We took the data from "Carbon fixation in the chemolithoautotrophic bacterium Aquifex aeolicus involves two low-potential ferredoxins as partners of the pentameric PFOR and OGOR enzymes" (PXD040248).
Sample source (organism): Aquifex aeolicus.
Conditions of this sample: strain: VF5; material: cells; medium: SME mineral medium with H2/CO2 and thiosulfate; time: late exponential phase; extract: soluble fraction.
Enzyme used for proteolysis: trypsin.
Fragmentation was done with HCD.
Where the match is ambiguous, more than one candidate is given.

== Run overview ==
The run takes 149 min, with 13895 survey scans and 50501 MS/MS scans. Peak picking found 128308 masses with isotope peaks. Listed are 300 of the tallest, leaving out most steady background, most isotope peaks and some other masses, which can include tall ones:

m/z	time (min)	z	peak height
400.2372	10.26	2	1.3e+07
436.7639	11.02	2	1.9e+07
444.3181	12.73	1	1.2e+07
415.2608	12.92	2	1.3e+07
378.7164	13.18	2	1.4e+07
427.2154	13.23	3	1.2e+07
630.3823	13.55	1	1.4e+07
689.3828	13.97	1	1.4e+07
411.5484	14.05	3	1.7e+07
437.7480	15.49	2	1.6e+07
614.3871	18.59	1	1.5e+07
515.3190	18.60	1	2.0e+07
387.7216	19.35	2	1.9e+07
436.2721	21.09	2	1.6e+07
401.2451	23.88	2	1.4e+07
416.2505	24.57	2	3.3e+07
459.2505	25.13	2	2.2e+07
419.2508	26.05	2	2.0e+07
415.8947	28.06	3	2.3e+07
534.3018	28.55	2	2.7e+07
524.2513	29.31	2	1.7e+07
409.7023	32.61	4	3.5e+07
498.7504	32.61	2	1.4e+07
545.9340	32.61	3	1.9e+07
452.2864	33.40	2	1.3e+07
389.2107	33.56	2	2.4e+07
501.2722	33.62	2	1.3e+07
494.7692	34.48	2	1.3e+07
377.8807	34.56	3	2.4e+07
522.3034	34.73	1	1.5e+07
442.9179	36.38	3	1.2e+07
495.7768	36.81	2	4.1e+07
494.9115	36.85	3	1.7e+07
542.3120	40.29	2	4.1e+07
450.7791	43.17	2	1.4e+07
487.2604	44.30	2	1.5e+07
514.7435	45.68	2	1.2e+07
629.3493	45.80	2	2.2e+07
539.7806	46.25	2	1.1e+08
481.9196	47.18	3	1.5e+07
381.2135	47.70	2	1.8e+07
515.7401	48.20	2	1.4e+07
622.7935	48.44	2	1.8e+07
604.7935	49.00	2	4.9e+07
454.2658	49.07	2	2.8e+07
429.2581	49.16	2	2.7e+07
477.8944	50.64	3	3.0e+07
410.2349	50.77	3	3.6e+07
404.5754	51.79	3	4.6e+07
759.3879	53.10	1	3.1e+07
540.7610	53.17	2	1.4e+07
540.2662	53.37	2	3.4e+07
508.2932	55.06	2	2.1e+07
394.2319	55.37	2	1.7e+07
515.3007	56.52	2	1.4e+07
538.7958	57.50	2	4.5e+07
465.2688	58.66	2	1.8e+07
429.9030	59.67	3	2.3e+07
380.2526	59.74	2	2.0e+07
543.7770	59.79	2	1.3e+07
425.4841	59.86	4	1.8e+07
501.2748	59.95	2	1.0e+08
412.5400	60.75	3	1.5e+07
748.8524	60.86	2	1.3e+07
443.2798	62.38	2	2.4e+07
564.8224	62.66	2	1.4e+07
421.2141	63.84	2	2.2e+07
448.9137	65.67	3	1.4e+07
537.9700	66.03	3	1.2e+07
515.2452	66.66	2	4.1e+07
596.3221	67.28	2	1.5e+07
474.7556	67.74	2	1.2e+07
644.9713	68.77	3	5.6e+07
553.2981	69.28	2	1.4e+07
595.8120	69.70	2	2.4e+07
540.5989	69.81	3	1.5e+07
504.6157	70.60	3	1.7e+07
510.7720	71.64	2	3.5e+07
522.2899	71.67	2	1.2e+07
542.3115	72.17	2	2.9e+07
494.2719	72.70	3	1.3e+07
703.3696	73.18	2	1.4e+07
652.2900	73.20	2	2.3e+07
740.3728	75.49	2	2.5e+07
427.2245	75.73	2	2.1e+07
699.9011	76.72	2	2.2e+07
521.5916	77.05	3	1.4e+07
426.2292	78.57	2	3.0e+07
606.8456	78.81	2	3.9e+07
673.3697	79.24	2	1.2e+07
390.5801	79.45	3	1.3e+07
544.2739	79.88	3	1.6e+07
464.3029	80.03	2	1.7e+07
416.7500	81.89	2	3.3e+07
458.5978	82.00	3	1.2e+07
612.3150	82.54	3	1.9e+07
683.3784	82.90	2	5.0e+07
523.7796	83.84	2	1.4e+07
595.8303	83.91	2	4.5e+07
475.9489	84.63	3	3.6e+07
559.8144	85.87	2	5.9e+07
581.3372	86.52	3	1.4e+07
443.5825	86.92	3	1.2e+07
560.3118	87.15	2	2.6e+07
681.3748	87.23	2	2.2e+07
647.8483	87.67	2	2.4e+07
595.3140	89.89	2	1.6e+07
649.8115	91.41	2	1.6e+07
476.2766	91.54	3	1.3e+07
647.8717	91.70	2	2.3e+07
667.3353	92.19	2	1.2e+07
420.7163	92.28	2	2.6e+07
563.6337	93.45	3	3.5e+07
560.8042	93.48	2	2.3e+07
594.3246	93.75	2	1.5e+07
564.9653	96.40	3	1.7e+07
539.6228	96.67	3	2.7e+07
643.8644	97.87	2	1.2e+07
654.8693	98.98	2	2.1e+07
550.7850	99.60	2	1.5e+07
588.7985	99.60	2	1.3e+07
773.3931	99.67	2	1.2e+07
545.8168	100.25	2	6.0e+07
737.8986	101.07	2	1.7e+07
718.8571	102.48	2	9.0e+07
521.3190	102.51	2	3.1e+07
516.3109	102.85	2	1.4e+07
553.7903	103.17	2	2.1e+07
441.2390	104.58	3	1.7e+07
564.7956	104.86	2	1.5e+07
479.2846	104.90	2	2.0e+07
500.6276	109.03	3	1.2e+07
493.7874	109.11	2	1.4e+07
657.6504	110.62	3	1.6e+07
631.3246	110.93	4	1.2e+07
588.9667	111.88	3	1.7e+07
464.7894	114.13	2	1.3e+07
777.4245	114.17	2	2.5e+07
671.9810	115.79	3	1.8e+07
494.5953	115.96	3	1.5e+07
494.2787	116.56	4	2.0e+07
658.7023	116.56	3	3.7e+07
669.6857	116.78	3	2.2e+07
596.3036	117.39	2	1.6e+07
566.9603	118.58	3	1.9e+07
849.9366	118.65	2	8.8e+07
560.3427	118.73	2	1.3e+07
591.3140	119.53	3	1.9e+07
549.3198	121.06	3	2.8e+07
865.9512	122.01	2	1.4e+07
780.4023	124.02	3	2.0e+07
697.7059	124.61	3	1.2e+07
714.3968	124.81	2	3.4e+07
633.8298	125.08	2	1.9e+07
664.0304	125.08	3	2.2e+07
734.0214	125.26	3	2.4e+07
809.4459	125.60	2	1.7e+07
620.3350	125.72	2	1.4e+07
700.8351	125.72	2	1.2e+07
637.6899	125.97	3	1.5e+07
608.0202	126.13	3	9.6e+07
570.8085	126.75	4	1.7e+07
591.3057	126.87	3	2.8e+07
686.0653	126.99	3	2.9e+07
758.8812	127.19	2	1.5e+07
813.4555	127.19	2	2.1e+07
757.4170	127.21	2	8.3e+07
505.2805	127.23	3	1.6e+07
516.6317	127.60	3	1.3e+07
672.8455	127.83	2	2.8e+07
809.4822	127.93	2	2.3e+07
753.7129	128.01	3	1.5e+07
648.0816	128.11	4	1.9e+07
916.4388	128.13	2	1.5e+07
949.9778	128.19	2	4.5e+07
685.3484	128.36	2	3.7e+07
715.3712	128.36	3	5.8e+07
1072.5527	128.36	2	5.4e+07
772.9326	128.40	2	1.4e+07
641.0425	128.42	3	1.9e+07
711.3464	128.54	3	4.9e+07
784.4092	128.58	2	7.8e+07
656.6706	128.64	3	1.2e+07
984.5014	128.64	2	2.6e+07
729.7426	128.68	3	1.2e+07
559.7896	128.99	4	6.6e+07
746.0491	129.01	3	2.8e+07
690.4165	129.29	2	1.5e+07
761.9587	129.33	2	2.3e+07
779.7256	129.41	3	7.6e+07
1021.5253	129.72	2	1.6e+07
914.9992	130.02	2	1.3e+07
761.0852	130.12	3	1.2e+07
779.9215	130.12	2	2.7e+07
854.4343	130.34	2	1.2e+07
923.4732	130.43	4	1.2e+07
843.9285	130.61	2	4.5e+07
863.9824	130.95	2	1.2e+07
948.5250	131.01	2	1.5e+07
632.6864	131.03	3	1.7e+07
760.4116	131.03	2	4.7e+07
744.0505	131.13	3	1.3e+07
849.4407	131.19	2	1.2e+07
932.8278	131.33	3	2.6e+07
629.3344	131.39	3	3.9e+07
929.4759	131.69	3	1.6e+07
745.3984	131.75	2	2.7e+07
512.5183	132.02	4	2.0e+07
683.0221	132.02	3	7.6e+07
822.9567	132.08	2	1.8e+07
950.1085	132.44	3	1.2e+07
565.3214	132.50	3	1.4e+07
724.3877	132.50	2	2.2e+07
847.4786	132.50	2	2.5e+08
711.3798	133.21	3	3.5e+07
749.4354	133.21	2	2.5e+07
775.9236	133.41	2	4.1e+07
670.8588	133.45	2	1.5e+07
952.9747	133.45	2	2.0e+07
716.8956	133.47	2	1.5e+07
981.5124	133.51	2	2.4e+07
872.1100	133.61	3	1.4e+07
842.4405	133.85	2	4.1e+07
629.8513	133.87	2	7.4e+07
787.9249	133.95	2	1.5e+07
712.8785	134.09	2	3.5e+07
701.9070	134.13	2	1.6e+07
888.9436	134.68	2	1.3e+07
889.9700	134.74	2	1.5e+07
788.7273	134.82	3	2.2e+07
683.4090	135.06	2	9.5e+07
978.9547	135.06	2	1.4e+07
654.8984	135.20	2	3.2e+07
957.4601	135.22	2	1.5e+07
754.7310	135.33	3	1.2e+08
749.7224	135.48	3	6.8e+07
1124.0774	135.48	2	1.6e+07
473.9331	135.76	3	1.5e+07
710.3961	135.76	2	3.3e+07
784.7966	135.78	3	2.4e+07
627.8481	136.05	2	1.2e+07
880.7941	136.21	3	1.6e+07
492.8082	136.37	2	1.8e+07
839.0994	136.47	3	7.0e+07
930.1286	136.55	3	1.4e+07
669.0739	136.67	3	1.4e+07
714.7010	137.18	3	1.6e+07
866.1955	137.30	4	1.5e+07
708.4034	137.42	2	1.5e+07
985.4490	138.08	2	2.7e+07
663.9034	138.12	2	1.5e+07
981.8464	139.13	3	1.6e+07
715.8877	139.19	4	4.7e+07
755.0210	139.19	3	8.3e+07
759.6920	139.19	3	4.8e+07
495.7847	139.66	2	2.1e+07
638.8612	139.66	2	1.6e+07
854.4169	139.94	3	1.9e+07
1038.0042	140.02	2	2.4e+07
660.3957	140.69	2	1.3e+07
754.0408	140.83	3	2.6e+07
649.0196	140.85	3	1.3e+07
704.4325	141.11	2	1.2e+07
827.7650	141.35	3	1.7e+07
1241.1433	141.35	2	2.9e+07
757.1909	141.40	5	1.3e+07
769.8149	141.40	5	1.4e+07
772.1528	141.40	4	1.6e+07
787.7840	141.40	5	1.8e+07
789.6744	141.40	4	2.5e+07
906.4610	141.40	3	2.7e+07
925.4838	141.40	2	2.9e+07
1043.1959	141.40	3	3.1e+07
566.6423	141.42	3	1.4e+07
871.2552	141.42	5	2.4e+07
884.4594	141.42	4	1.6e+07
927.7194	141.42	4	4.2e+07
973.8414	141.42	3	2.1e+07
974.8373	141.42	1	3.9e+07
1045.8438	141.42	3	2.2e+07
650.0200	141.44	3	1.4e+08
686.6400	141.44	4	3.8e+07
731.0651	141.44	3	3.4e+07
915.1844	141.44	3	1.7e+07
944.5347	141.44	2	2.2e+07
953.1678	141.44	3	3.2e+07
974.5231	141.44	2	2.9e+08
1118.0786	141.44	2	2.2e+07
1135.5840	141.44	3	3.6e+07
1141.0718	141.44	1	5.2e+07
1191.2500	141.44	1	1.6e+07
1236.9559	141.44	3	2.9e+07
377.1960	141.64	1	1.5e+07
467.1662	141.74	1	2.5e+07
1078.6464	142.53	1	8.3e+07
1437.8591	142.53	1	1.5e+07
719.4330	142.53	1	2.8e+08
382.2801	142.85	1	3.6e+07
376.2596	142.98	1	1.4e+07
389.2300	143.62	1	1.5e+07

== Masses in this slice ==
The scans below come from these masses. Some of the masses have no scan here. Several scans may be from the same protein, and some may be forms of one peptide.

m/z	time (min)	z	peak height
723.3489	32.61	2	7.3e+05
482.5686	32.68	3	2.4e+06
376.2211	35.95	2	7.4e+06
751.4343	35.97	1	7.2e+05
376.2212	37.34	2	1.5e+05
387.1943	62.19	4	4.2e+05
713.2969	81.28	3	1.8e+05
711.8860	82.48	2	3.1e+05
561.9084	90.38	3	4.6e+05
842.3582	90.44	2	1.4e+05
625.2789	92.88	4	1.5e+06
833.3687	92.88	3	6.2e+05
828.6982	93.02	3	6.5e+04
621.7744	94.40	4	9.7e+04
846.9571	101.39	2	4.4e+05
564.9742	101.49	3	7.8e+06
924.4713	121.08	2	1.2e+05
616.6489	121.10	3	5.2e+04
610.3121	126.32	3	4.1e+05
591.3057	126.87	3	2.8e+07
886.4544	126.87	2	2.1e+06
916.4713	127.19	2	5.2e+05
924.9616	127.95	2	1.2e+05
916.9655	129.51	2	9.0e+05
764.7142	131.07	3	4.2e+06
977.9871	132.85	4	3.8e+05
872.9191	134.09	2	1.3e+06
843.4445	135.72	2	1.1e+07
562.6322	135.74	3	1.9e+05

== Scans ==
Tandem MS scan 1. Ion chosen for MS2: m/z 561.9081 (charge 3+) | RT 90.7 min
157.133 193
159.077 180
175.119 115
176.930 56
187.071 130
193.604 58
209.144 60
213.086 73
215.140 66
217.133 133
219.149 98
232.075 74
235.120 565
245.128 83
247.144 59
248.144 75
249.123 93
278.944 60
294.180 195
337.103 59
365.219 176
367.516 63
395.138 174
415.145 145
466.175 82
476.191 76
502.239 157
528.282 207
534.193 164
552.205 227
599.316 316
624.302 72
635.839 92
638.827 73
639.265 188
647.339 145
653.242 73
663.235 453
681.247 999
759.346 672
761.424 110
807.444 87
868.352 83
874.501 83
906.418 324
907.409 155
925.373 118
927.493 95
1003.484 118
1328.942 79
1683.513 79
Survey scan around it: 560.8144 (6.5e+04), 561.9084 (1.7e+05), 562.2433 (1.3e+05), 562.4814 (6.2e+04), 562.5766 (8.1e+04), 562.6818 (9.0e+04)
Candidate peptides:
1. HPSDDEPFC[Carbamidomethyl]AYAFK [99%]
Protein: Elongation factor G (fusA, O66428)
Peaks accounted for: y2 294.180, y3 365.219, y4 528.282, y5 599.316, y6 759.346, y7 906.418, y8²⁺ 502.239, b2 235.120, b5 552.205, b6 681.247, b8 925.373, b5-H2O 534.193, b6-H2O 663.235, int. PF-CO 217.133, int. C[Carbamidomethyl]A 232.075, int. PF 245.128, int. C[Carbamidomethyl]AY 395.138, int. PSDD 415.145, int. C[Carbamidomethyl]AYA 466.175

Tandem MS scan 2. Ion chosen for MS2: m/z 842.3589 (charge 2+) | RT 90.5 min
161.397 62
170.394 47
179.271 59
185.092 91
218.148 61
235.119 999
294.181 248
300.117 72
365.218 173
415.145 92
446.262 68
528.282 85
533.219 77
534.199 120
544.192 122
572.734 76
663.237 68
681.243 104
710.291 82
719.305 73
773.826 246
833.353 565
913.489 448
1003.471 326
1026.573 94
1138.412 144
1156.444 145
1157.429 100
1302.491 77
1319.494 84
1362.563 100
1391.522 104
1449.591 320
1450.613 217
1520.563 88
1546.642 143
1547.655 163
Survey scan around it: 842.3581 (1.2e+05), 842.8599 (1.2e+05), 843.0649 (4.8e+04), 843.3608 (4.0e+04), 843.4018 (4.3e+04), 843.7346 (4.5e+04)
Same neutral mass as scan 1, in a different charge state and at about the same time. Recurring here: that scan's b2, b6, y2, y3 and y4.
Candidate peptides:
1. HPSDDEPFC[Carbamidomethyl]AYAFK [99%]
Protein: Elongation factor G (fusA, O66428)
Peaks accounted for: y2 294.181, y3 365.218, y4 528.282, y8 1003.471, y11 1362.563, y12 1449.591, y13 1546.642, y13²⁺ 773.826, b2 235.119, b6 681.243, b10 1156.444, b11 1319.494, b5-H2O 534.199, b6-H2O 663.237, b10-H2O 1138.412, parent-H2O²⁺ 833.353, int. PS 185.092, int. PSD 300.117, int. PSDD 415.145, int. PFC[Carbamidomethyl]AYA 710.291, y13 isotope 1547.655

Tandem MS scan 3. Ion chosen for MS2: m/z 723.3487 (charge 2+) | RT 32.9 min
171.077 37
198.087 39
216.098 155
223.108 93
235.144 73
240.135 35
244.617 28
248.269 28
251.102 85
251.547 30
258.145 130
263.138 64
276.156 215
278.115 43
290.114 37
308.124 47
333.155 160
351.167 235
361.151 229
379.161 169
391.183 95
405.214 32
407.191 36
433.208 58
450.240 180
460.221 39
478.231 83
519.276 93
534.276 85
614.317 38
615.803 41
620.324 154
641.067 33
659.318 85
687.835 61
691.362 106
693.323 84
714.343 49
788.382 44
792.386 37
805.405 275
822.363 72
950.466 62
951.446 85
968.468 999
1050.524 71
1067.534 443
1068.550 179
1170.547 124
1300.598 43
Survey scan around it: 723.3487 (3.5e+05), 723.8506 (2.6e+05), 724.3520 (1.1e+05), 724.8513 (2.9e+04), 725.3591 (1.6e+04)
Candidate peptides:
1. AGSYVYNATKDEK [99%]
Protein: Elongation factor G (fusA, O66428)
Peaks accounted for: y2 276.156, y3 391.183, y4 519.276, y5 620.324, y6 691.362, y7 805.405, y8 968.468, y9 1067.534, y9²⁺ 534.276, y10²⁺ 615.803, y11²⁺ 659.318, y12²⁺ 687.835, b3 216.098, b4 379.161, b5 478.231, b11 1170.547, y2-H2O 258.145, y7-NH3 788.382, y8-H2O 950.466, y8-NH3 951.446, y9-NH3 1050.524, y11-NH3 1300.598, b3-H2O 198.087, b4-H2O 361.151, b5-H2O 460.221, a4 351.167, parent-H2O²⁺ 714.343, int. SY-CO 223.108, int. YV-CO 235.144, int. SY 251.102, int. YV 263.138, int. YN 278.115, int. GSY-H2O 290.114, int. GSY 308.124, int. GSYV 407.191

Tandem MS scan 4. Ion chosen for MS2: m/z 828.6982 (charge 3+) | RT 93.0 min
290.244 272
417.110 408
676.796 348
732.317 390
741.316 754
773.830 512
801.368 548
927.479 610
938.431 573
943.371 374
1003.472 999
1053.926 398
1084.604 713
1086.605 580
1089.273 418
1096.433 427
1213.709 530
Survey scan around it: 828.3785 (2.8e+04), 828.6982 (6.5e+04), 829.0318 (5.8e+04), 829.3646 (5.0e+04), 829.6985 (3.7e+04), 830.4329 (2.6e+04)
Candidate peptides:
1. TGEEEVRHPSDDEPFC[Carbamidomethyl]AYAFK [90%]
Protein: Elongation factor G (fusA, O66428)
Peaks accounted for: y8 1003.472, y13²⁺ 773.830, b7 801.368, b8 938.431, b12²⁺ 676.796, b13²⁺ 741.316, b16²⁺ 943.371, b13-H2O²⁺ 732.317

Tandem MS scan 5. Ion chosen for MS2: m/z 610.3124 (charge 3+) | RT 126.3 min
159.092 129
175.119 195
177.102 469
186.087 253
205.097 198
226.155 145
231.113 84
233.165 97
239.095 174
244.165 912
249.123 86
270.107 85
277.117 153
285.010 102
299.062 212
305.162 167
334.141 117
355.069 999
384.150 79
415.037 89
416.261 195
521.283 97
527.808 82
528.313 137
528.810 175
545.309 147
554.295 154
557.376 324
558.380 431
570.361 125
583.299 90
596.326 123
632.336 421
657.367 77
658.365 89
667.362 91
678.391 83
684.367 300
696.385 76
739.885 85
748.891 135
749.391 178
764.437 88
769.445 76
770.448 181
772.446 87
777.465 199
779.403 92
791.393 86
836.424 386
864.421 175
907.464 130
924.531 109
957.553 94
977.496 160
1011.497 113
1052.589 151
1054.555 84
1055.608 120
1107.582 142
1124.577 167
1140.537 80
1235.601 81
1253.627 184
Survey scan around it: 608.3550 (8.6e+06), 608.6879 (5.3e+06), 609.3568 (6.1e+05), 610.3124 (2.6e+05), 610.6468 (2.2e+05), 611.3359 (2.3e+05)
Candidate peptides:
1. GAGFEFIDDIH[Carbamidomethyl]GGVIPK [35%]
Protein: Elongation factor G (fusA, O66428), if the peptide is right
Peaks accounted for: y2 244.165, y6 570.361, y7 764.437, y10 1107.582, y10²⁺ 554.295, y12²⁺ 684.367, y13²⁺ 748.891, b3 186.087, y2-H2O 226.155, y13-H2O²⁺ 739.885, y13²⁺ isotope 749.391

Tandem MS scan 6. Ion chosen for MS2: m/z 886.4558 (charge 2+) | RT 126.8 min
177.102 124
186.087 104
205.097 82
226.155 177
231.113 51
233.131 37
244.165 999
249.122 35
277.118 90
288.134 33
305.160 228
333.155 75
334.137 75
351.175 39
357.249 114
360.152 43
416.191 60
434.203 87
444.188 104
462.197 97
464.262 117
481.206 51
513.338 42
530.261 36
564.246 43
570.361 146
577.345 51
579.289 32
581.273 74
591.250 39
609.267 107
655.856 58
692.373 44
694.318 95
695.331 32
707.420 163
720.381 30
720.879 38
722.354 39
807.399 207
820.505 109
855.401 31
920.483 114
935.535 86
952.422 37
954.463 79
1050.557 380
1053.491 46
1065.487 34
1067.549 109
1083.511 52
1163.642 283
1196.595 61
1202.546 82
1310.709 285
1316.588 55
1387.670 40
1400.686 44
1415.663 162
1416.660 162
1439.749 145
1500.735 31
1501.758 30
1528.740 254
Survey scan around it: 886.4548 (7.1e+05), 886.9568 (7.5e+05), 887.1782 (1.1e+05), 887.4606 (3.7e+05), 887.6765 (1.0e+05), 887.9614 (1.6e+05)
Candidate peptides:
1. GAGFEFIDDIHGGVIPK [99%]
Protein: Elongation factor G (fusA, O66428)
Peaks accounted for: y2 244.165, y3 357.249, y5 513.338, y6 570.361, y7 707.420, y8 820.505, y9 935.535, y10 1050.557, y11 1163.642, y12 1310.709, y12²⁺ 655.856, y13 1439.749, y13²⁺ 720.381, b3 186.087, b4 333.155, b5 462.197, b6 609.267, b7 722.354, b10 1065.487, b11 1202.546, b13 1316.588, b14 1415.663, b15 1528.740, y2-H2O 226.155, b5-H2O 444.188, b6-H2O 591.250, a4 305.160, a5 434.203, a6 581.273, a14 1387.670, int. GF-CO 177.102, int. GF 205.097, int. FE-CO 249.122, int. FE 277.118, int. GFE 334.137, int. HGGV 351.175, int. GFEF 481.206, y13²⁺ isotope 720.879, b14 isotope 1416.660

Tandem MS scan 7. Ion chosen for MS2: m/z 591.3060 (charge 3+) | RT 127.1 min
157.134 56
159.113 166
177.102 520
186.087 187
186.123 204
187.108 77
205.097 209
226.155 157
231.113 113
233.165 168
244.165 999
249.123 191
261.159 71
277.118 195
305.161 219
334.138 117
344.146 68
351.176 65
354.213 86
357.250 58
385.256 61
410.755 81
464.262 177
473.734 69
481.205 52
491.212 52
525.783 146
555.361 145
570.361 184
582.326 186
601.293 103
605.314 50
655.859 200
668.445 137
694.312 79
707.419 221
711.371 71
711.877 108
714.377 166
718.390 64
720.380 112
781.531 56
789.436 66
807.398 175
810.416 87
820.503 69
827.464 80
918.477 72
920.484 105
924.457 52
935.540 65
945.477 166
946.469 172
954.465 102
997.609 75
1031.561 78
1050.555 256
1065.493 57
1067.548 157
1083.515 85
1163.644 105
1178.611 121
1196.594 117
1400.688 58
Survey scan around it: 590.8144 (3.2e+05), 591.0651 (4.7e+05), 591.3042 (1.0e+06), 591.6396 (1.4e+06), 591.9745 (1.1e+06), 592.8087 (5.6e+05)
The same neutral mass as scan 6, in a different charge state and at about the same time. Recurring here: scan 6's y3, y6, y7, y8, y10, y11, y12²⁺ and y13²⁺.
Candidate peptides:
1. GAGFEFIDDIHGGVIPK [99%]
Protein: Elongation factor G (fusA, O66428)
Peaks accounted for: y2 244.165, y3 357.250, y6 570.361, y7 707.419, y7²⁺ 354.213, y8 820.503, y8²⁺ 410.755, y10 1050.555, y10²⁺ 525.783, y11 1163.644, y11²⁺ 582.326, y12²⁺ 655.859, y13²⁺ 720.380, b3 186.087, b10 1065.493, y2-H2O 226.155, y13-H2O²⁺ 711.371, int. GFE 334.138, int. IDD 344.146, int. HGGV 351.176, int. GFEF 481.205, int. FIDD 491.212, y13-H2O²⁺ isotope 711.877

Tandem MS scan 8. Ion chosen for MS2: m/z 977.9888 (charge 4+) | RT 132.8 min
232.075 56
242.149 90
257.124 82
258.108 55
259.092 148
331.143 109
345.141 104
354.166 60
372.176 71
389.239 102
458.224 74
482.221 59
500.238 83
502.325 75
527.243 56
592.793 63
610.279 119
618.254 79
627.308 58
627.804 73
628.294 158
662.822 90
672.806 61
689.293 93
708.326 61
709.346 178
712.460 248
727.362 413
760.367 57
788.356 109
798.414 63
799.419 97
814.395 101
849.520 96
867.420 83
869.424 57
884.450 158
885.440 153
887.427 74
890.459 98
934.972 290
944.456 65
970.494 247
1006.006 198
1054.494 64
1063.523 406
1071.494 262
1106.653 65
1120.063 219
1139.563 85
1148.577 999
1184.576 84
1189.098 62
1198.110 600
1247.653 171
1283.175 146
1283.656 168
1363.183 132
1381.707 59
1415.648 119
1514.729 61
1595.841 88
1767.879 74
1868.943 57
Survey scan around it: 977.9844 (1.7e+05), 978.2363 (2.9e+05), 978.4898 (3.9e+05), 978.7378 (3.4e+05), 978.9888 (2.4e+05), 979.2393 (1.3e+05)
Candidate peptides:
1. EEIQQVSAGEIC[Carbamidomethyl]AVVGLDAATGDTLC[Carbamidomethyl]DEKHPIILEK [99%]
Protein: Elongation factor G (fusA, O66428)
Peaks accounted for: y3 389.239, y4 502.325, y6 712.460, y7 849.520, y9 1106.653, y11 1381.707, y13 1595.841, y13²⁺ 798.414, y15 1767.879, y15²⁺ 884.450, y16 1868.943, y16²⁺ 934.972, y17²⁺ 970.494, y18²⁺ 1006.006, y19²⁺ 1063.523, y19³⁺ 709.346, y20²⁺ 1120.063, y21²⁺ 1148.577, y22²⁺ 1198.110, y23²⁺ 1247.653, y24²⁺ 1283.175, y25²⁺ 1363.183, b2 259.092, b3 372.176, b4 500.238, b5 628.294, b6 727.362, b7 814.395, b8 885.440, b10 1071.494, b11 1184.576, b13 1415.648, b14 1514.729, y21-H2O²⁺ 1139.563, y22-H2O²⁺ 1189.098, b3-H2O 354.166, b4-H2O 482.221, b5-H2O 610.279, b8-H2O 867.420, int. C[Carbamidomethyl]A 232.075, int. IQ 242.149, int. QQ 257.124, int. AGE 258.108, int. C[Carbamidomethyl]AV 331.143, int. SAGE 345.141

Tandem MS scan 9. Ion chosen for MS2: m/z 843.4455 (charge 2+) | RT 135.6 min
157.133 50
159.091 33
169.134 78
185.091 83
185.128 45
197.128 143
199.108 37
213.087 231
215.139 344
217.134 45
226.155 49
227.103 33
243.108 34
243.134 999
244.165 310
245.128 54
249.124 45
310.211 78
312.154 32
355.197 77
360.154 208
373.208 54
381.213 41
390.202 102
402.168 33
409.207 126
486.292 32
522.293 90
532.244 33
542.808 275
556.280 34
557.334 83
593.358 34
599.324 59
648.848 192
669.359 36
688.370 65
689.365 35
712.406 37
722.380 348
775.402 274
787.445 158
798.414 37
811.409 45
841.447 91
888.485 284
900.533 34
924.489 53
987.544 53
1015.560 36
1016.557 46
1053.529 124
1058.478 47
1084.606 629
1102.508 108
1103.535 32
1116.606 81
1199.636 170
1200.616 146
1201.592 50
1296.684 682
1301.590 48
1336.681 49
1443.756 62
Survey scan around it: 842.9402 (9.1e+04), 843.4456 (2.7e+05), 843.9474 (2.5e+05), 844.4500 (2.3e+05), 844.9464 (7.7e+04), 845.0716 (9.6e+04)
Candidate peptides:
1. LEFPDPVISMAIEPK [99%]
Protein: Elongation factor G (fusA, O66428)
Peaks accounted for: y2 244.165, y3 373.208, y4 486.292, y5 557.334, y6 688.370, y7 775.402, y8 888.485, y10 1084.606, y10²⁺ 542.808, y11 1199.636, y12 1296.684, y12²⁺ 648.848, y13 1443.756, y13²⁺ 722.380, b2 243.134, b3 390.202, y2-H2O 226.155, y3-H2O 355.197, a2 215.139, int. AI-CO 157.133, int. PV-CO 169.134, int. PD-CO 185.091, int. AI 185.128, int. PV 197.128, int. EP-CO 199.108, int. PD 213.087, int. FP-CO 217.134, int. EP 227.103, int. FP 245.128, int. PVI 310.211, int. DPV 312.154, int. FPD 360.154, int. PDPV 409.207, int. PDPVI 522.293, int. PVISMA 599.324

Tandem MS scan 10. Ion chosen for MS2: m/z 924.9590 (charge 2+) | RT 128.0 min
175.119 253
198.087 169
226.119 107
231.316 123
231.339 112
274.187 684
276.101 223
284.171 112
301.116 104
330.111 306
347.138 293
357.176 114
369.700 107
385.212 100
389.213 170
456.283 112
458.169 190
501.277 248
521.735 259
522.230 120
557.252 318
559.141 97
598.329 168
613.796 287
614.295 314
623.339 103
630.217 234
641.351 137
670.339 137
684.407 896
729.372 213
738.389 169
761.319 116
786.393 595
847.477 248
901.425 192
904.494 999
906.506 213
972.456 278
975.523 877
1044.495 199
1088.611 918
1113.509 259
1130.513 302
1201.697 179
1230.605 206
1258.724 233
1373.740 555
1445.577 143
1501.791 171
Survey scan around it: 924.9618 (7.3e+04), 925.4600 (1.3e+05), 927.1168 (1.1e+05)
Candidate peptides:
1. EAM[Oxidation]QN[Deamidated]GILAGYPVVDVR [99%]
Protein: Elongation factor G (fusA, O66428)
Peaks accounted for: y1 175.119, y2 274.187, y3 389.213, y6 684.407, y7 847.477, y8 904.494, y9 975.523, y10 1088.611, y11 1201.697, y12 1258.724, y13 1373.740, y14 1501.791, b7 761.319, b3-H2O 330.111, b4-H2O 458.169, b6-H2O 630.217, int. M[Oxidation]Q 276.101, int. QN[Deamidated]G 301.116, int. AM[Oxidation]Q 347.138

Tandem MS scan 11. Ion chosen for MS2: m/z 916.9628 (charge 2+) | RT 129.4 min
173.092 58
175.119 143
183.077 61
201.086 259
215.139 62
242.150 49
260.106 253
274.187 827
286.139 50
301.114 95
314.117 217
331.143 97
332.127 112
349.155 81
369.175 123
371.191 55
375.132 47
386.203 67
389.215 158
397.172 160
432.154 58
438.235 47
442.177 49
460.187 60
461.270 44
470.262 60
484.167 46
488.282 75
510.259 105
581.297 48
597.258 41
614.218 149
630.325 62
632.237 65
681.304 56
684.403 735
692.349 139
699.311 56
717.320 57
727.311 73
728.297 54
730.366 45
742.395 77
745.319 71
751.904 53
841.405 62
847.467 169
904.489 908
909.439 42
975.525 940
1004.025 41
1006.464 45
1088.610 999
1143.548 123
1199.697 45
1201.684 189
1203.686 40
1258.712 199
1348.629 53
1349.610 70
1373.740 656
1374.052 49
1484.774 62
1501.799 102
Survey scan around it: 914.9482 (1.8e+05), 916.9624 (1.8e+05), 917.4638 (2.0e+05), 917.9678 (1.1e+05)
Relative to scan 10, this peptide measures about 15.99 Da lighter. The peaks in common include that scan's y7, y8, y9, y10, y11, y12, y13 and y14. Shifted by that mass: scan 10's b7 to 745.319.
Candidate peptides:
1. EAMQN[Deamidated]GILAGYPVVDVR [99%]
Protein: Elongation factor G (fusA, O66428)
Peaks accounted for: y1 175.119, y2 274.187, y3 389.215, y4 488.282, y6 684.403, y7 847.467, y8 904.489, y9 975.525, y10 1088.610, y11 1201.684, y12 1258.712, y13 1373.740, y14 1501.799, b2 201.086, b3 332.127, b4 460.187, b6 632.237, b7 745.319, y14-NH3 1484.774, y14-H2O²⁺ 742.395, b2-H2O 183.077, b3-H2O 314.117, b4-H2O 442.177, b6-H2O 614.218, b7-H2O 727.311, b7-NH3 728.297, a2 173.092, a7 717.320, int. LAG 242.150, int. MQ 260.106, int. N[Deamidated]GI 286.139, int. QN[Deamidated]G 301.114, int. AMQ 331.143, int. MQN[Deamidated] 375.132, int. MQN[Deamidated]G 432.154

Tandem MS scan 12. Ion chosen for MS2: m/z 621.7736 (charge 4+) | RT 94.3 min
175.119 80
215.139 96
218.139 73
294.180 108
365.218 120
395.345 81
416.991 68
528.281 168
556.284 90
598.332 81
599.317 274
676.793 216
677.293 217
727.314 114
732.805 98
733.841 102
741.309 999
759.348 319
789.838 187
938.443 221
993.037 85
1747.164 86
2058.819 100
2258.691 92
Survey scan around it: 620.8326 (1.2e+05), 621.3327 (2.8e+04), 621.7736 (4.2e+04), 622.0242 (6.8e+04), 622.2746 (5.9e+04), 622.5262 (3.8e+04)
Compared with scan 2, the neutral mass is about 800.36 Da heavier. Shared peaks include scan 2's y2, y3 and y4.
Candidate peptides:
1. TGEEEVRHPSDDEPFC[Carbamidomethyl]AYAFK [90%]
Protein: Elongation factor G (fusA, O66428)
Peaks accounted for: y2 294.180, y3 365.218, y4 528.281, y5 599.317, y6 759.348, b12²⁺ 676.793, b13²⁺ 741.309, b14²⁺ 789.838, b13-NH3²⁺ 732.805, b12²⁺ isotope 677.293

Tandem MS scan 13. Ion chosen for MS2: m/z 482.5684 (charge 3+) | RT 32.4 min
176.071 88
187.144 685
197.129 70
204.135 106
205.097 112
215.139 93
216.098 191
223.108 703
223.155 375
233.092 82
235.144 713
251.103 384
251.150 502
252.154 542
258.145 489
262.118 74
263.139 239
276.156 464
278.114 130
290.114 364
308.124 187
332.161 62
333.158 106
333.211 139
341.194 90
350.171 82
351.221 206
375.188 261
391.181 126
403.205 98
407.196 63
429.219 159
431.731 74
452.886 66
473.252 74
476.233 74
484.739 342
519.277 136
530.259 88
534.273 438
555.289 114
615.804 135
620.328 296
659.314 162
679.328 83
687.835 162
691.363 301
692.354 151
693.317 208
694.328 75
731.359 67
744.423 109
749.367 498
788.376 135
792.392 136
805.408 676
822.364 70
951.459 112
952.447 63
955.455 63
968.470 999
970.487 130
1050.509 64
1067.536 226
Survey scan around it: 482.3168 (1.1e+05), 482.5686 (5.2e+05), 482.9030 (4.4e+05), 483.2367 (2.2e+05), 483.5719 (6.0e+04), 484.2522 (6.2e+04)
Same neutral mass as scan 3, at another charge. The peaks in common include scan 3's y6, y7, y8, y9, y9²⁺, y10²⁺, y11²⁺ and y12²⁺.
Candidate peptides:
1. AGSYVYNATKDEK [99%]
Protein: Elongation factor G (fusA, O66428)
Peaks accounted for: y2 276.156, y3 391.181, y4 519.277, y5 620.328, y6 691.363, y7 805.408, y7²⁺ 403.205, y8 968.470, y8²⁺ 484.739, y9 1067.536, y9²⁺ 534.273, y10²⁺ 615.804, y11²⁺ 659.314, y12²⁺ 687.835, b3 216.098, y2-H2O 258.145, y7-NH3 788.376, y9-NH3 1050.509, int. GSY-H2O 290.114, int. GSY 308.124, int. SYV-H2O 332.161, int. SYV 350.171, int. GSYV 407.196

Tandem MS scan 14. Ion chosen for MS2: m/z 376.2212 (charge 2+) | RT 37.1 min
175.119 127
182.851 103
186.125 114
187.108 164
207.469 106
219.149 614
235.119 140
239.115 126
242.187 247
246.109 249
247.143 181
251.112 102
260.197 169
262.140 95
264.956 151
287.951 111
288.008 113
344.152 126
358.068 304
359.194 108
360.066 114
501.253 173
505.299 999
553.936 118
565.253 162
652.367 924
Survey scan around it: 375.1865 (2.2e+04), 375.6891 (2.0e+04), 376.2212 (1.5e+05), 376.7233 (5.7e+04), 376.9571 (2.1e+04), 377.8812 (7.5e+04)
Candidate peptides:
1. VFSGTLK [85%]
Protein: Elongation factor G (fusA, O66428)
Peaks accounted for: y2 260.197, y5 505.299, y6 652.367, b2 247.143, y2-H2O 242.187, a2 219.149, int. SGT 246.109, int. SGTL 359.194

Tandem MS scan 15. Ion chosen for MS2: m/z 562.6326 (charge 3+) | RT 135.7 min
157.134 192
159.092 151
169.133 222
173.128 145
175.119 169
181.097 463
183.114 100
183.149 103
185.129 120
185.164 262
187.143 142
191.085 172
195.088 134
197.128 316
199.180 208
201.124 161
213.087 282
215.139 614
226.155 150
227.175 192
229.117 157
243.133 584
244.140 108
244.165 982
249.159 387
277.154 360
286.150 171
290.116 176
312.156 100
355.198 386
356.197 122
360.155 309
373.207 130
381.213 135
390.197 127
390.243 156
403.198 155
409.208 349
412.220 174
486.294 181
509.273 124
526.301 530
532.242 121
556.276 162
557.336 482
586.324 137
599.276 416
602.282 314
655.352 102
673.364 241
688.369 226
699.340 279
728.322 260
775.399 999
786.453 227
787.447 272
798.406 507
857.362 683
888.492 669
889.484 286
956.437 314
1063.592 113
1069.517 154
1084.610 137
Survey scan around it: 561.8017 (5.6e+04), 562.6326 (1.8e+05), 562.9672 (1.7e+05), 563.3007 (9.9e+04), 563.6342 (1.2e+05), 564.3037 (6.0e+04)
Same neutral mass as scan 9, in a different charge state and at about the same time. The peaks in common include that scan's y2, y3, y4, y5, y6, y7, y8 and y10.
Candidate peptides:
1. LEFPDPVISMAIEPK [99%]
Protein: Elongation factor G (fusA, O66428)
Peaks accounted for: y2 244.165, y3 373.207, y4 486.294, y5 557.336, y6 688.369, y7 775.399, y8 888.492, y10 1084.610, b2 243.133, b3 390.197, b5 602.282, b6 699.340, b7 798.406, y2-H2O 226.155, y3-H2O 355.198, a2 215.139, int. SMA 290.116, int. DPV 312.156, int. FPD 360.155, int. ISMA 403.198, int. PDPV 409.208

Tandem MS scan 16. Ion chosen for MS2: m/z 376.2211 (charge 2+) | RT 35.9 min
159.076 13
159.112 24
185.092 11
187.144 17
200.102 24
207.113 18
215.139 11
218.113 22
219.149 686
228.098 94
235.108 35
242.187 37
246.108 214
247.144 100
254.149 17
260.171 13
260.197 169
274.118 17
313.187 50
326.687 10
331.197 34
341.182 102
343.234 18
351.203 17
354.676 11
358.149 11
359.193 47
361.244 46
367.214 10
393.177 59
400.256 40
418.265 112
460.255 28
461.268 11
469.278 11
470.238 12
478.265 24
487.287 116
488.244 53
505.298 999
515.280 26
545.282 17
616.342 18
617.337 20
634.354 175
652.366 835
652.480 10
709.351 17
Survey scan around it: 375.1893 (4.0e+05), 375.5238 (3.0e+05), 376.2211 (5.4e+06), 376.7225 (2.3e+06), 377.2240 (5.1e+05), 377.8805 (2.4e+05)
The same precursor as scan 14. Shared peaks include scan 14's b2, y2, y5 and y6.
Candidate peptides:
1. VFSGTLK [99%]
Protein: Elongation factor G (fusA, O66428)
Peaks accounted for: y2 260.197, y3 361.244, y4 418.265, y5 505.298, y6 652.366, y6²⁺ 326.687, b2 247.144, y2-H2O 242.187, y3-H2O 343.234, y4-H2O 400.256, y5-H2O 487.287, y6-H2O 634.354, a2 219.149, parent-H2O²⁺ 367.214, int. GT 159.076, int. TL-CO 187.144, int. FS-CO 207.113, int. TL 215.139, int. SGT-H2O 228.098, int. FS 235.108, int. SGT 246.108, int. SGTL 359.193, int. FSGT 393.177

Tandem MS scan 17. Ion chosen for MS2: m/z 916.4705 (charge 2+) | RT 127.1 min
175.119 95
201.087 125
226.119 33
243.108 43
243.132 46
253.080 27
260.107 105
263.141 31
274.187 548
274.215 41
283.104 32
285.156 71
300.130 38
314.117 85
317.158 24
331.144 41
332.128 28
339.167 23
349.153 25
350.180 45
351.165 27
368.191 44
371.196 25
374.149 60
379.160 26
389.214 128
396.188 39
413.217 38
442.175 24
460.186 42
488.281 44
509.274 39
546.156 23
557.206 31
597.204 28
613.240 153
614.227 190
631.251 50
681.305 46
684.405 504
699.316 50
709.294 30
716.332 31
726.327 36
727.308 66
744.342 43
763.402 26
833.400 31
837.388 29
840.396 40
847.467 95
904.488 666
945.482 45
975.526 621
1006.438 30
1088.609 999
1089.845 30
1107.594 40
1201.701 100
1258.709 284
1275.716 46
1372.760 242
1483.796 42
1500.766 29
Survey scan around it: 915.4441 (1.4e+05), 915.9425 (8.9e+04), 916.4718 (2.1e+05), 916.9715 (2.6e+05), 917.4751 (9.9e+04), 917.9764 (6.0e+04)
Compared with scan 11, this peptide measures about 0.98 Da lighter. Recurring here: that scan's y4, y6, y7, y8, y9, y10, y11 and y12. Shifted by that mass: that scan's b6 to 631.251, y13 to 1372.760.
Candidate peptides:
1. EAMQNGILAGYPVVDVR [99%]
Protein: Elongation factor G (fusA, O66428)
Peaks accounted for: y1 175.119, y2 274.187, y3 389.214, y4 488.281, y6 684.405, y7 847.467, y8 904.488, y9 975.526, y10 1088.609, y11 1201.701, y12 1258.709, y13 1372.760, b2 201.087, b3 332.128, b4 460.186, b6 631.251, y14-NH3 1483.796, b3-H2O 314.117, b4-H2O 442.175, b5-NH3 557.206, b6-H2O 613.240, b6-NH3 614.227, b7-H2O 726.327, b7-NH3 727.308, b8-NH3 840.396, int. QN 243.108, int. MQ 260.107, int. NGI 285.156, int. QNG 300.130, int. AMQ 331.144, int. MQN 374.149, int. QNGI 413.217

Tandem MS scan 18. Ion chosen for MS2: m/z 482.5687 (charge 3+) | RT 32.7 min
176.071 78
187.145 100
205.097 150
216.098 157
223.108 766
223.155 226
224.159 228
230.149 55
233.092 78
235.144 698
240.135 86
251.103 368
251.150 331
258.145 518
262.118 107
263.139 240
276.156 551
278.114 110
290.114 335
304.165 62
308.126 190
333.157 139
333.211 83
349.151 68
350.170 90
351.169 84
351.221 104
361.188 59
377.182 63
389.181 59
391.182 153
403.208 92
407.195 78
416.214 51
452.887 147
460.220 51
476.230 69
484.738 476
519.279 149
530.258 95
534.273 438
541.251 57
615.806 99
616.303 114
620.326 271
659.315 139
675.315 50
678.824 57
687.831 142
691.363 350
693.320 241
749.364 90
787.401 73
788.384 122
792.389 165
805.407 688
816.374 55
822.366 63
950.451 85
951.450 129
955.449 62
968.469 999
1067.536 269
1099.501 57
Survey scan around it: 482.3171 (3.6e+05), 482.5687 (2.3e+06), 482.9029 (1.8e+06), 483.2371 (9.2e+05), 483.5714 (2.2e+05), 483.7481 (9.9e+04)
The same precursor as scan 13 and at about the same time. The peaks in common include scan 13's y7²⁺, y8, y8²⁺, y9, y9²⁺, y10²⁺, y11²⁺ and y12²⁺.
Candidate peptides:
1. AGSYVYNATKDEK [99%]
Protein: Elongation factor G (fusA, O66428)
Peaks accounted for: y2 276.156, y3 391.182, y4 519.279, y5 620.326, y6 691.363, y7 805.407, y7²⁺ 403.208, y8 968.469, y8²⁺ 484.738, y9 1067.536, y9²⁺ 534.273, y10²⁺ 615.806, y11²⁺ 659.315, y12²⁺ 687.831, b3 216.098, y2-H2O 258.145, y7-H2O 787.401, y7-NH3 788.384, y8-H2O 950.451, y8-NH3 951.450, y8-NH3²⁺ 476.230, y12-H2O²⁺ 678.824, b5-H2O 460.220, int. SY-CO 223.108, int. TK 230.149, int. SY-H2O 233.092, int. YV-CO 235.144, int. SY 251.103, int. YV 263.139, int. YN 278.114, int. GSY-H2O 290.114, int. GSY 308.126, int. YNA 349.151, int. SYV 350.170, int. VYN 377.182, int. GSYV 407.195, int. ATKD 416.214, y10²⁺ isotope 616.303

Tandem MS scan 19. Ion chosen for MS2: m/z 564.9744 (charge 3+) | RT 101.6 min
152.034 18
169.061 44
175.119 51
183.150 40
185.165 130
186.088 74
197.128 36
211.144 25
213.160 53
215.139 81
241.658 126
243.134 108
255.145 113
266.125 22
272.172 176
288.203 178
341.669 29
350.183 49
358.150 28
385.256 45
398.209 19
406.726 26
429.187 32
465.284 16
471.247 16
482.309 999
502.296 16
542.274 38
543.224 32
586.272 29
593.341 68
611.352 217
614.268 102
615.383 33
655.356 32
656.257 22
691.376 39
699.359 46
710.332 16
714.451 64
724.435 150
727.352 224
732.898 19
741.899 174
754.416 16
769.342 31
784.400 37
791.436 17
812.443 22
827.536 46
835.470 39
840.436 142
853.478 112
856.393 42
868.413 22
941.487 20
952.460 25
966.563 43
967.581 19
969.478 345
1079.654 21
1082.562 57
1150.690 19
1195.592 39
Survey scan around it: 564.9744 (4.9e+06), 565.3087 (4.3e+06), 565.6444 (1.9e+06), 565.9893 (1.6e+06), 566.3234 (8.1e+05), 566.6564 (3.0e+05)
Candidate peptides:
1. GQYGHAIIEIEPLPR [99%]
Protein: Elongation factor G (fusA, O66428)
Peaks accounted for: y1 175.119, y2 272.172, y3 385.256, y4 482.309, y4²⁺ 241.658, y5 611.352, y6 724.435, y7 853.478, y8 966.563, y9 1079.654, y10 1150.690, y13²⁺ 754.416, b2 186.088, b6 614.268, b7 727.352, b8 840.436, b9 969.478, b10 1082.562, y2-NH3 255.145, y4-NH3 465.284, y5-H2O 593.341, y7-H2O 835.470, b2-NH3 169.061, b7-NH3 710.332, b9-NH3 952.460, a6 586.272, a7 699.359, a8 812.443, a9 941.487, int. PL-CO 183.150, int. PL 211.144, int. IE-CO 215.139, int. IE 243.134, int. GHA 266.125, int. YGH 358.150, int. YGHA 429.187

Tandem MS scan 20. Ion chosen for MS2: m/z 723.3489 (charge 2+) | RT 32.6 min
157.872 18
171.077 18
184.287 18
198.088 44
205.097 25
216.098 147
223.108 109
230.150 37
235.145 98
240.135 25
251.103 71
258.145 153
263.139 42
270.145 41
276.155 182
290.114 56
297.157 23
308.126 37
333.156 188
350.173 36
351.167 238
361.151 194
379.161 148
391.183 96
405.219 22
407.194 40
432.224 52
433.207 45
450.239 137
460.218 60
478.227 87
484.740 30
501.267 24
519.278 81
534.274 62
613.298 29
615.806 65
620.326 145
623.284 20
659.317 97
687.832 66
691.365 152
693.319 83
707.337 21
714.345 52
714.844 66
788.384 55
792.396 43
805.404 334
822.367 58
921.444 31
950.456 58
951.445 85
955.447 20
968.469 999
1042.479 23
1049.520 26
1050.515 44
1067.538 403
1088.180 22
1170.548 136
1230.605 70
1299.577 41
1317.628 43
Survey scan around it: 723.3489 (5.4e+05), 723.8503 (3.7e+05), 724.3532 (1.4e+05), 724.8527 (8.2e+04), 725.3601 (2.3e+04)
The same neutral mass as scan 13, in a different charge state and at about the same time. Recurring here: scan 13's y7, y8, y8²⁺, y9, y9²⁺, y10²⁺, y11²⁺ and y12²⁺.
Candidate peptides:
1. AGSYVYNATKDEK [99%]
Protein: Elongation factor G (fusA, O66428)
Peaks accounted for: y2 276.155, y3 391.183, y4 519.278, y5 620.326, y6 691.365, y7 805.404, y8 968.469, y8²⁺ 484.740, y9 1067.538, y9²⁺ 534.274, y10 1230.605, y10²⁺ 615.806, y11 1317.628, y11²⁺ 659.317, y12²⁺ 687.832, b3 216.098, b4 379.161, b5 478.227, b11 1170.548, b12 1299.577, y2-H2O 258.145, y4-H2O 501.267, y7-NH3 788.384, y8-H2O 950.456, y8-NH3 951.445, y9-H2O 1049.520, y9-NH3 1050.515, b3-H2O 198.088, b4-H2O 361.151, b5-H2O 460.218, b6-H2O 623.284, a4 351.167, a5 450.239, parent-H2O²⁺ 714.345, parent-NH3²⁺ 714.844, int. SY-CO 223.108, int. TK 230.150, int. YV-CO 235.145, int. SY 251.103, int. YV 263.139, int. GSY-H2O 290.114, int. GSY 308.126, int. SYV 350.173, int. GSYV 407.194

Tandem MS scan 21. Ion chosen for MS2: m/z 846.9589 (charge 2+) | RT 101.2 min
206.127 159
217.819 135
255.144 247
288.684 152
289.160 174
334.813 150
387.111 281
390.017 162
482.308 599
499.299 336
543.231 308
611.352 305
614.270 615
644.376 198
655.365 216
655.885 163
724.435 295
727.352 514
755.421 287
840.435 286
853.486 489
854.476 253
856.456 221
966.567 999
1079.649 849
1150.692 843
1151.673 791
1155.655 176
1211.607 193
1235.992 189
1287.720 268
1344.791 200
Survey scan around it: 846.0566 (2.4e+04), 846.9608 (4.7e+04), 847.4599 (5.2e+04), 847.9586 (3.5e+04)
Same neutral mass as scan 19, at another charge and at about the same time. Shared peaks include that scan's b8, y4, y5, y6, y7, y8, y9 and y10.
Candidate peptides:
1. GQYGHAIIEIEPLPR [99%]
Protein: Elongation factor G (fusA, O66428)
Peaks accounted for: y4 482.308, y5 611.352, y6 724.435, y7 853.486, y8 966.567, y9 1079.649, y10 1150.692, y11²⁺ 644.376, b5 543.231, b6 614.270, b7 727.352, b8 840.435, b11 1211.607, y2-NH3 255.144

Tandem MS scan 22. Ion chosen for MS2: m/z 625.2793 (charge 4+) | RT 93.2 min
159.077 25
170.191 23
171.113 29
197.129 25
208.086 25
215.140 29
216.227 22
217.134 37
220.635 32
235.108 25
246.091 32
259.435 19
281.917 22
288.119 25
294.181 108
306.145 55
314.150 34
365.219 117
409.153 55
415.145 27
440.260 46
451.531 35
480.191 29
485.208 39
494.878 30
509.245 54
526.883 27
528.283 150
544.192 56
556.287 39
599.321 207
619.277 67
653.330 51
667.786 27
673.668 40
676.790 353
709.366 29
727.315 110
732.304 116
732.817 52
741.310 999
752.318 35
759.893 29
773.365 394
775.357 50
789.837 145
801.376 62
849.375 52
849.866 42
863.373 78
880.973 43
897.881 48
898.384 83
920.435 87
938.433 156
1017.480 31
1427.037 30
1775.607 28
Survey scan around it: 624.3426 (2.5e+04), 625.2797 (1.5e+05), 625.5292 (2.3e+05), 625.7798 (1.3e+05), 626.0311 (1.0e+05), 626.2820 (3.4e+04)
Relative to scan 4, this peptide measures about 14.02 Da heavier. Shared peaks include that scan's b7, b8, b12²⁺ and b13²⁺. Moved by the same mass: scan 4's y8 to 1017.480.
Candidate peptides:
1. TGEEEVRHPSDDEPFC[Propionamide]AYAFK [90%]
Protein: Elongation factor G (fusA, O66428)
Peaks accounted for: y2 294.181, y3 365.219, y4 528.283, y5 599.321, y6 773.365, y7 920.435, y8 1017.480, y8²⁺ 509.245, y14²⁺ 849.375, b2 159.077, b3 288.119, b7 801.376, b8 938.433, b11²⁺ 619.277, b12²⁺ 676.790, b12³⁺ 451.531, b13²⁺ 741.310, b14²⁺ 789.837, b15²⁺ 863.373, b12-H2O²⁺ 667.786, int. AY 235.108, int. C[Propionamide]A 246.091, int. AYA 306.145, int. C[Propionamide]AY 409.153, int. PSDD 415.145, int. C[Propionamide]AYA 480.191, int. PSDDE 544.192

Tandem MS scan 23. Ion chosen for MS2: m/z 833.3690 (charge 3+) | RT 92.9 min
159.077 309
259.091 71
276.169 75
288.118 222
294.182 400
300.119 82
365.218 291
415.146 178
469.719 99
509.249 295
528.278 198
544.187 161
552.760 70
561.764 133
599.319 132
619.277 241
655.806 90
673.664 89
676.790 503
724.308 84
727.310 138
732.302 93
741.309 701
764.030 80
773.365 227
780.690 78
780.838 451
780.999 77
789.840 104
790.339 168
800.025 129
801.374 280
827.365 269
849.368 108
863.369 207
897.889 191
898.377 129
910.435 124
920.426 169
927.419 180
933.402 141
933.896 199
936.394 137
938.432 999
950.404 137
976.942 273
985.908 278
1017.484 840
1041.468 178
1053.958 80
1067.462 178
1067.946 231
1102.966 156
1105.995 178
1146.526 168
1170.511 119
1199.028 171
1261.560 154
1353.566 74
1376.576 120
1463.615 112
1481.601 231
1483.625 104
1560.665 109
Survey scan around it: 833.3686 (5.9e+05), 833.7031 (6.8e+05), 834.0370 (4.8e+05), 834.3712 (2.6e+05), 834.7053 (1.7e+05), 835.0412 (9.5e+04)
The same neutral mass as scan 22, in a different charge state and at about the same time. Shared peaks include that scan's y3, y4, y5, y6, y7, y8, y8²⁺ and y14²⁺.
Candidate peptides:
1. TGEEEVRHPSDDEPFC[Propionamide]AYAFK [90%]
Protein: Elongation factor G (fusA, O66428)
Peaks accounted for: y2 294.182, y3 365.218, y4 528.278, y5 599.319, y6 773.365, y7 920.426, y8 1017.484, y8²⁺ 509.249, y9 1146.526, y10 1261.560, y11 1376.576, y12 1463.615, y12²⁺ 732.302, y13 1560.665, y13²⁺ 780.838, y14²⁺ 849.368, y15²⁺ 927.419, y16²⁺ 976.942, y17²⁺ 1041.468, y18²⁺ 1105.995, y19²⁺ 1170.511, y20²⁺ 1199.028, b2 159.077, b3 288.118, b7 801.374, b8 938.432, b8²⁺ 469.719, b10²⁺ 561.764, b11²⁺ 619.277, b12²⁺ 676.790, b13 1481.601, b13²⁺ 741.309, b14²⁺ 789.840, b15²⁺ 863.369, b16²⁺ 950.404, b17²⁺ 985.908, b19²⁺ 1102.966, y2-H2O 276.169, b10-H2O²⁺ 552.760, a8 910.435, parent-H2O³⁺ 827.365, int. EE 259.091, int. PSD 300.119, int. PSDD 415.146, int. PSDDE 544.187, int. PFC[Propionamide]AYA 724.308, b14²⁺ isotope 790.339

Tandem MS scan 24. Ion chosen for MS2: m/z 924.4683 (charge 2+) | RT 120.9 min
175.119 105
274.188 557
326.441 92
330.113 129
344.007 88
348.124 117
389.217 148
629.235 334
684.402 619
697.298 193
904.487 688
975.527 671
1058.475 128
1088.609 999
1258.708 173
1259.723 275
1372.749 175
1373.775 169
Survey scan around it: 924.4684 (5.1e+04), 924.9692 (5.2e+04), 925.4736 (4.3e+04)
Compared with scan 10, this peptide measures about 0.98 Da lighter. Recurring here: that scan's y1, y2, y3, y6, y8, y9, y10 and y12. Moved by the same mass: scan 10's y13 to 1372.749.
Candidate peptides:
1. EAM[Oxidation]QNGILAGYPVVDVR [99%]
Protein: Elongation factor G (fusA, O66428)
Peaks accounted for: y1 175.119, y2 274.188, y3 389.217, y6 684.402, y8 904.487, y9 975.527, y10 1088.609, y12 1258.708, y13 1372.749, b3 348.124, b3-H2O 330.113, b6-H2O 629.235

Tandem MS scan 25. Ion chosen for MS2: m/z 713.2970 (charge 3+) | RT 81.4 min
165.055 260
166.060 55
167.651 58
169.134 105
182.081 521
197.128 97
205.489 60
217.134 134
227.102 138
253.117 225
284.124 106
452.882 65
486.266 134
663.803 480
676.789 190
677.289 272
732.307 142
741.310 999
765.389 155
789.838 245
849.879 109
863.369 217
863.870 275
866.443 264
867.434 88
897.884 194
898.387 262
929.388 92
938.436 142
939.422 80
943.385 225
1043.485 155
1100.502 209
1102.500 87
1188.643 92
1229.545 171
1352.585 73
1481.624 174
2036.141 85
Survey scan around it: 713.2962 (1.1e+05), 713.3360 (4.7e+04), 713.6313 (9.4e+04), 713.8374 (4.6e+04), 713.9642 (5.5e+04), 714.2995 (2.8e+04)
Relative to scan 12, the neutral mass is about 346.20 Da lighter. Recurring here: scan 12's b12²⁺, b13²⁺ and b14²⁺. Shifted by that mass: scan 12's y4 to 182.081 (y1 here), y5 to 253.117 (y2 here).
Candidate peptides:
1. TGEEEVRHPSDDEPFC[Carbamidomethyl]AY [90%]
Protein: Elongation factor G (fusA, O66428)
Peaks accounted for: y1 182.081, y2 253.117, b8 938.436, b12 1352.585, b12²⁺ 676.789, b13 1481.624, b13²⁺ 741.310, b14²⁺ 789.838, b15²⁺ 863.369, b16²⁺ 943.385, b13-H2O²⁺ 732.307, int. EP 227.102, b12²⁺ isotope 677.289, b15²⁺ isotope 863.870

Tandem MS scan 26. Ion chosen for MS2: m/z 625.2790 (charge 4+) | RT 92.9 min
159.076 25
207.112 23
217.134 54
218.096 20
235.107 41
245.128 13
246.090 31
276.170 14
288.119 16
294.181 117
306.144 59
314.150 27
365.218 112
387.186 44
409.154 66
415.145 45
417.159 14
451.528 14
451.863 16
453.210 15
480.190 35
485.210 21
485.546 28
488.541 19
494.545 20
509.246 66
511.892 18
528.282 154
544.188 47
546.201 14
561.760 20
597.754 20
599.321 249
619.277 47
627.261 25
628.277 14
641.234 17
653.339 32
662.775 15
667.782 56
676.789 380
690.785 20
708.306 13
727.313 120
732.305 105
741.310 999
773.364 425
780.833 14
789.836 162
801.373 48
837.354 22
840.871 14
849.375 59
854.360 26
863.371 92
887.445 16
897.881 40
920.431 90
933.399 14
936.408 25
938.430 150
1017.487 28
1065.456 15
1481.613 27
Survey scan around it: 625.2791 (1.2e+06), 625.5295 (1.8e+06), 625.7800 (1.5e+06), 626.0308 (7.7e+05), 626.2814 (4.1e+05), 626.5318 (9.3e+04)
Same precursor as scan 22 and at about the same time. Shared peaks include scan 22's y3, y4, y5, y6, y7, y8, y8²⁺ and y14²⁺.
Candidate peptides:
1. TGEEEVRHPSDDEPFC[Propionamide]AYAFK [90%]
Protein: Elongation factor G (fusA, O66428)
Peaks accounted for: y2 294.181, y3 365.218, y4 528.282, y5 599.321, y6 773.364, y6²⁺ 387.186, y7 920.431, y8 1017.487, y8²⁺ 509.246, y12²⁺ 732.305, y13²⁺ 780.833, y14²⁺ 849.375, b2 159.076, b3 288.119, b4 417.159, b5 546.201, b7 801.373, b8 938.430, b10²⁺ 561.760, b11²⁺ 619.277, b12²⁺ 676.789, b12³⁺ 451.528, b13 1481.613, b13²⁺ 741.310, b13³⁺ 494.545, b14²⁺ 789.836, b15²⁺ 863.371, y2-H2O 276.170, b6-H2O 627.261, b12-H2O²⁺ 667.782, b15-H2O²⁺ 854.360, int. AY-CO 207.112, int. PF-CO 217.134, int. C[Propionamide]A-CO 218.096, int. AY 235.107, int. PF 245.128, int. C[Propionamide]A 246.090, int. AYA 306.144, int. C[Propionamide]AY 409.154, int. PSDD 415.145, int. AYAF 453.210, int. C[Propionamide]AYA 480.190, int. PSDDE 544.188, b12³⁺ isotope 451.863

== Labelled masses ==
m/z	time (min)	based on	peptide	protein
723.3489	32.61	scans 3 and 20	AGSYVYNATKDEK	fusA
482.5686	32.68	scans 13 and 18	AGSYVYNATKDEK	fusA
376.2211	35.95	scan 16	VFSGTLK	fusA
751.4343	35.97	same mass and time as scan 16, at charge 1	VFSGTLK	fusA
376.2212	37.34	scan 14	VFSGTLK	fusA
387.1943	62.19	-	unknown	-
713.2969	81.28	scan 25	TGEEEVRHPSDDEPFC[Carbamidomethyl]AY	fusA
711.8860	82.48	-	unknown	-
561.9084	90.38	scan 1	HPSDDEPFC[Carbamidomethyl]AYAFK	fusA
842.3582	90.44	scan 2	HPSDDEPFC[Carbamidomethyl]AYAFK	fusA
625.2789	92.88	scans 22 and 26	TGEEEVRHPSDDEPFC[Propionamide]AYAFK	fusA
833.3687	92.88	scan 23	TGEEEVRHPSDDEPFC[Propionamide]AYAFK	fusA
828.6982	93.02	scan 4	TGEEEVRHPSDDEPFC[Carbamidomethyl]AYAFK	fusA
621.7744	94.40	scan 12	TGEEEVRHPSDDEPFC[Carbamidomethyl]AYAFK	fusA
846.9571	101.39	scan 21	GQYGHAIIEIEPLPR	fusA
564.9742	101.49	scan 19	GQYGHAIIEIEPLPR	fusA
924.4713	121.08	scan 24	EAM[Oxidation]QNGILAGYPVVDVR	fusA
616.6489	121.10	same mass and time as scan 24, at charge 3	EAM[Oxidation]QNGILAGYPVVDVR	fusA
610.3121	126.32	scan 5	GAGFEFIDDIH[Carbamidomethyl]GGVIPK (only a guess)	fusA, if the peptide is right
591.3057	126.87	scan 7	GAGFEFIDDIHGGVIPK	fusA
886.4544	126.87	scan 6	GAGFEFIDDIHGGVIPK	fusA
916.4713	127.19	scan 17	EAMQNGILAGYPVVDVR	fusA
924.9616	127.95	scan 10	EAM[Oxidation]QN[Deamidated]GILAGYPVVDVR	fusA
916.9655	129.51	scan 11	EAMQN[Deamidated]GILAGYPVVDVR	fusA
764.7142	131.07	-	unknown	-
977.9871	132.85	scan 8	EEIQQVSAGEIC[Carbamidomethyl]AVVGLDAATGDTLC[Carbamidomethyl]DEKHPIILEK	fusA
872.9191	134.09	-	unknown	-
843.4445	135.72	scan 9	LEFPDPVISMAIEPK	fusA
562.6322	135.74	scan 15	LEFPDPVISMAIEPK	fusA

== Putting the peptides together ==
- Scans 1, 2, 3, 4, 6, 7, 8, 9, 10, 11, 12, 13, 14, 15, 16, 17, 18, 19, 20, 21, 22, 23, 24, 25 and 26: 10 peptides of Elongation factor G (fusA, O66428). These scans cover residues 299-319, 334-353, 368-418, 507-538 and 550-566 of its 699 residues. Scan 5 may belong here too.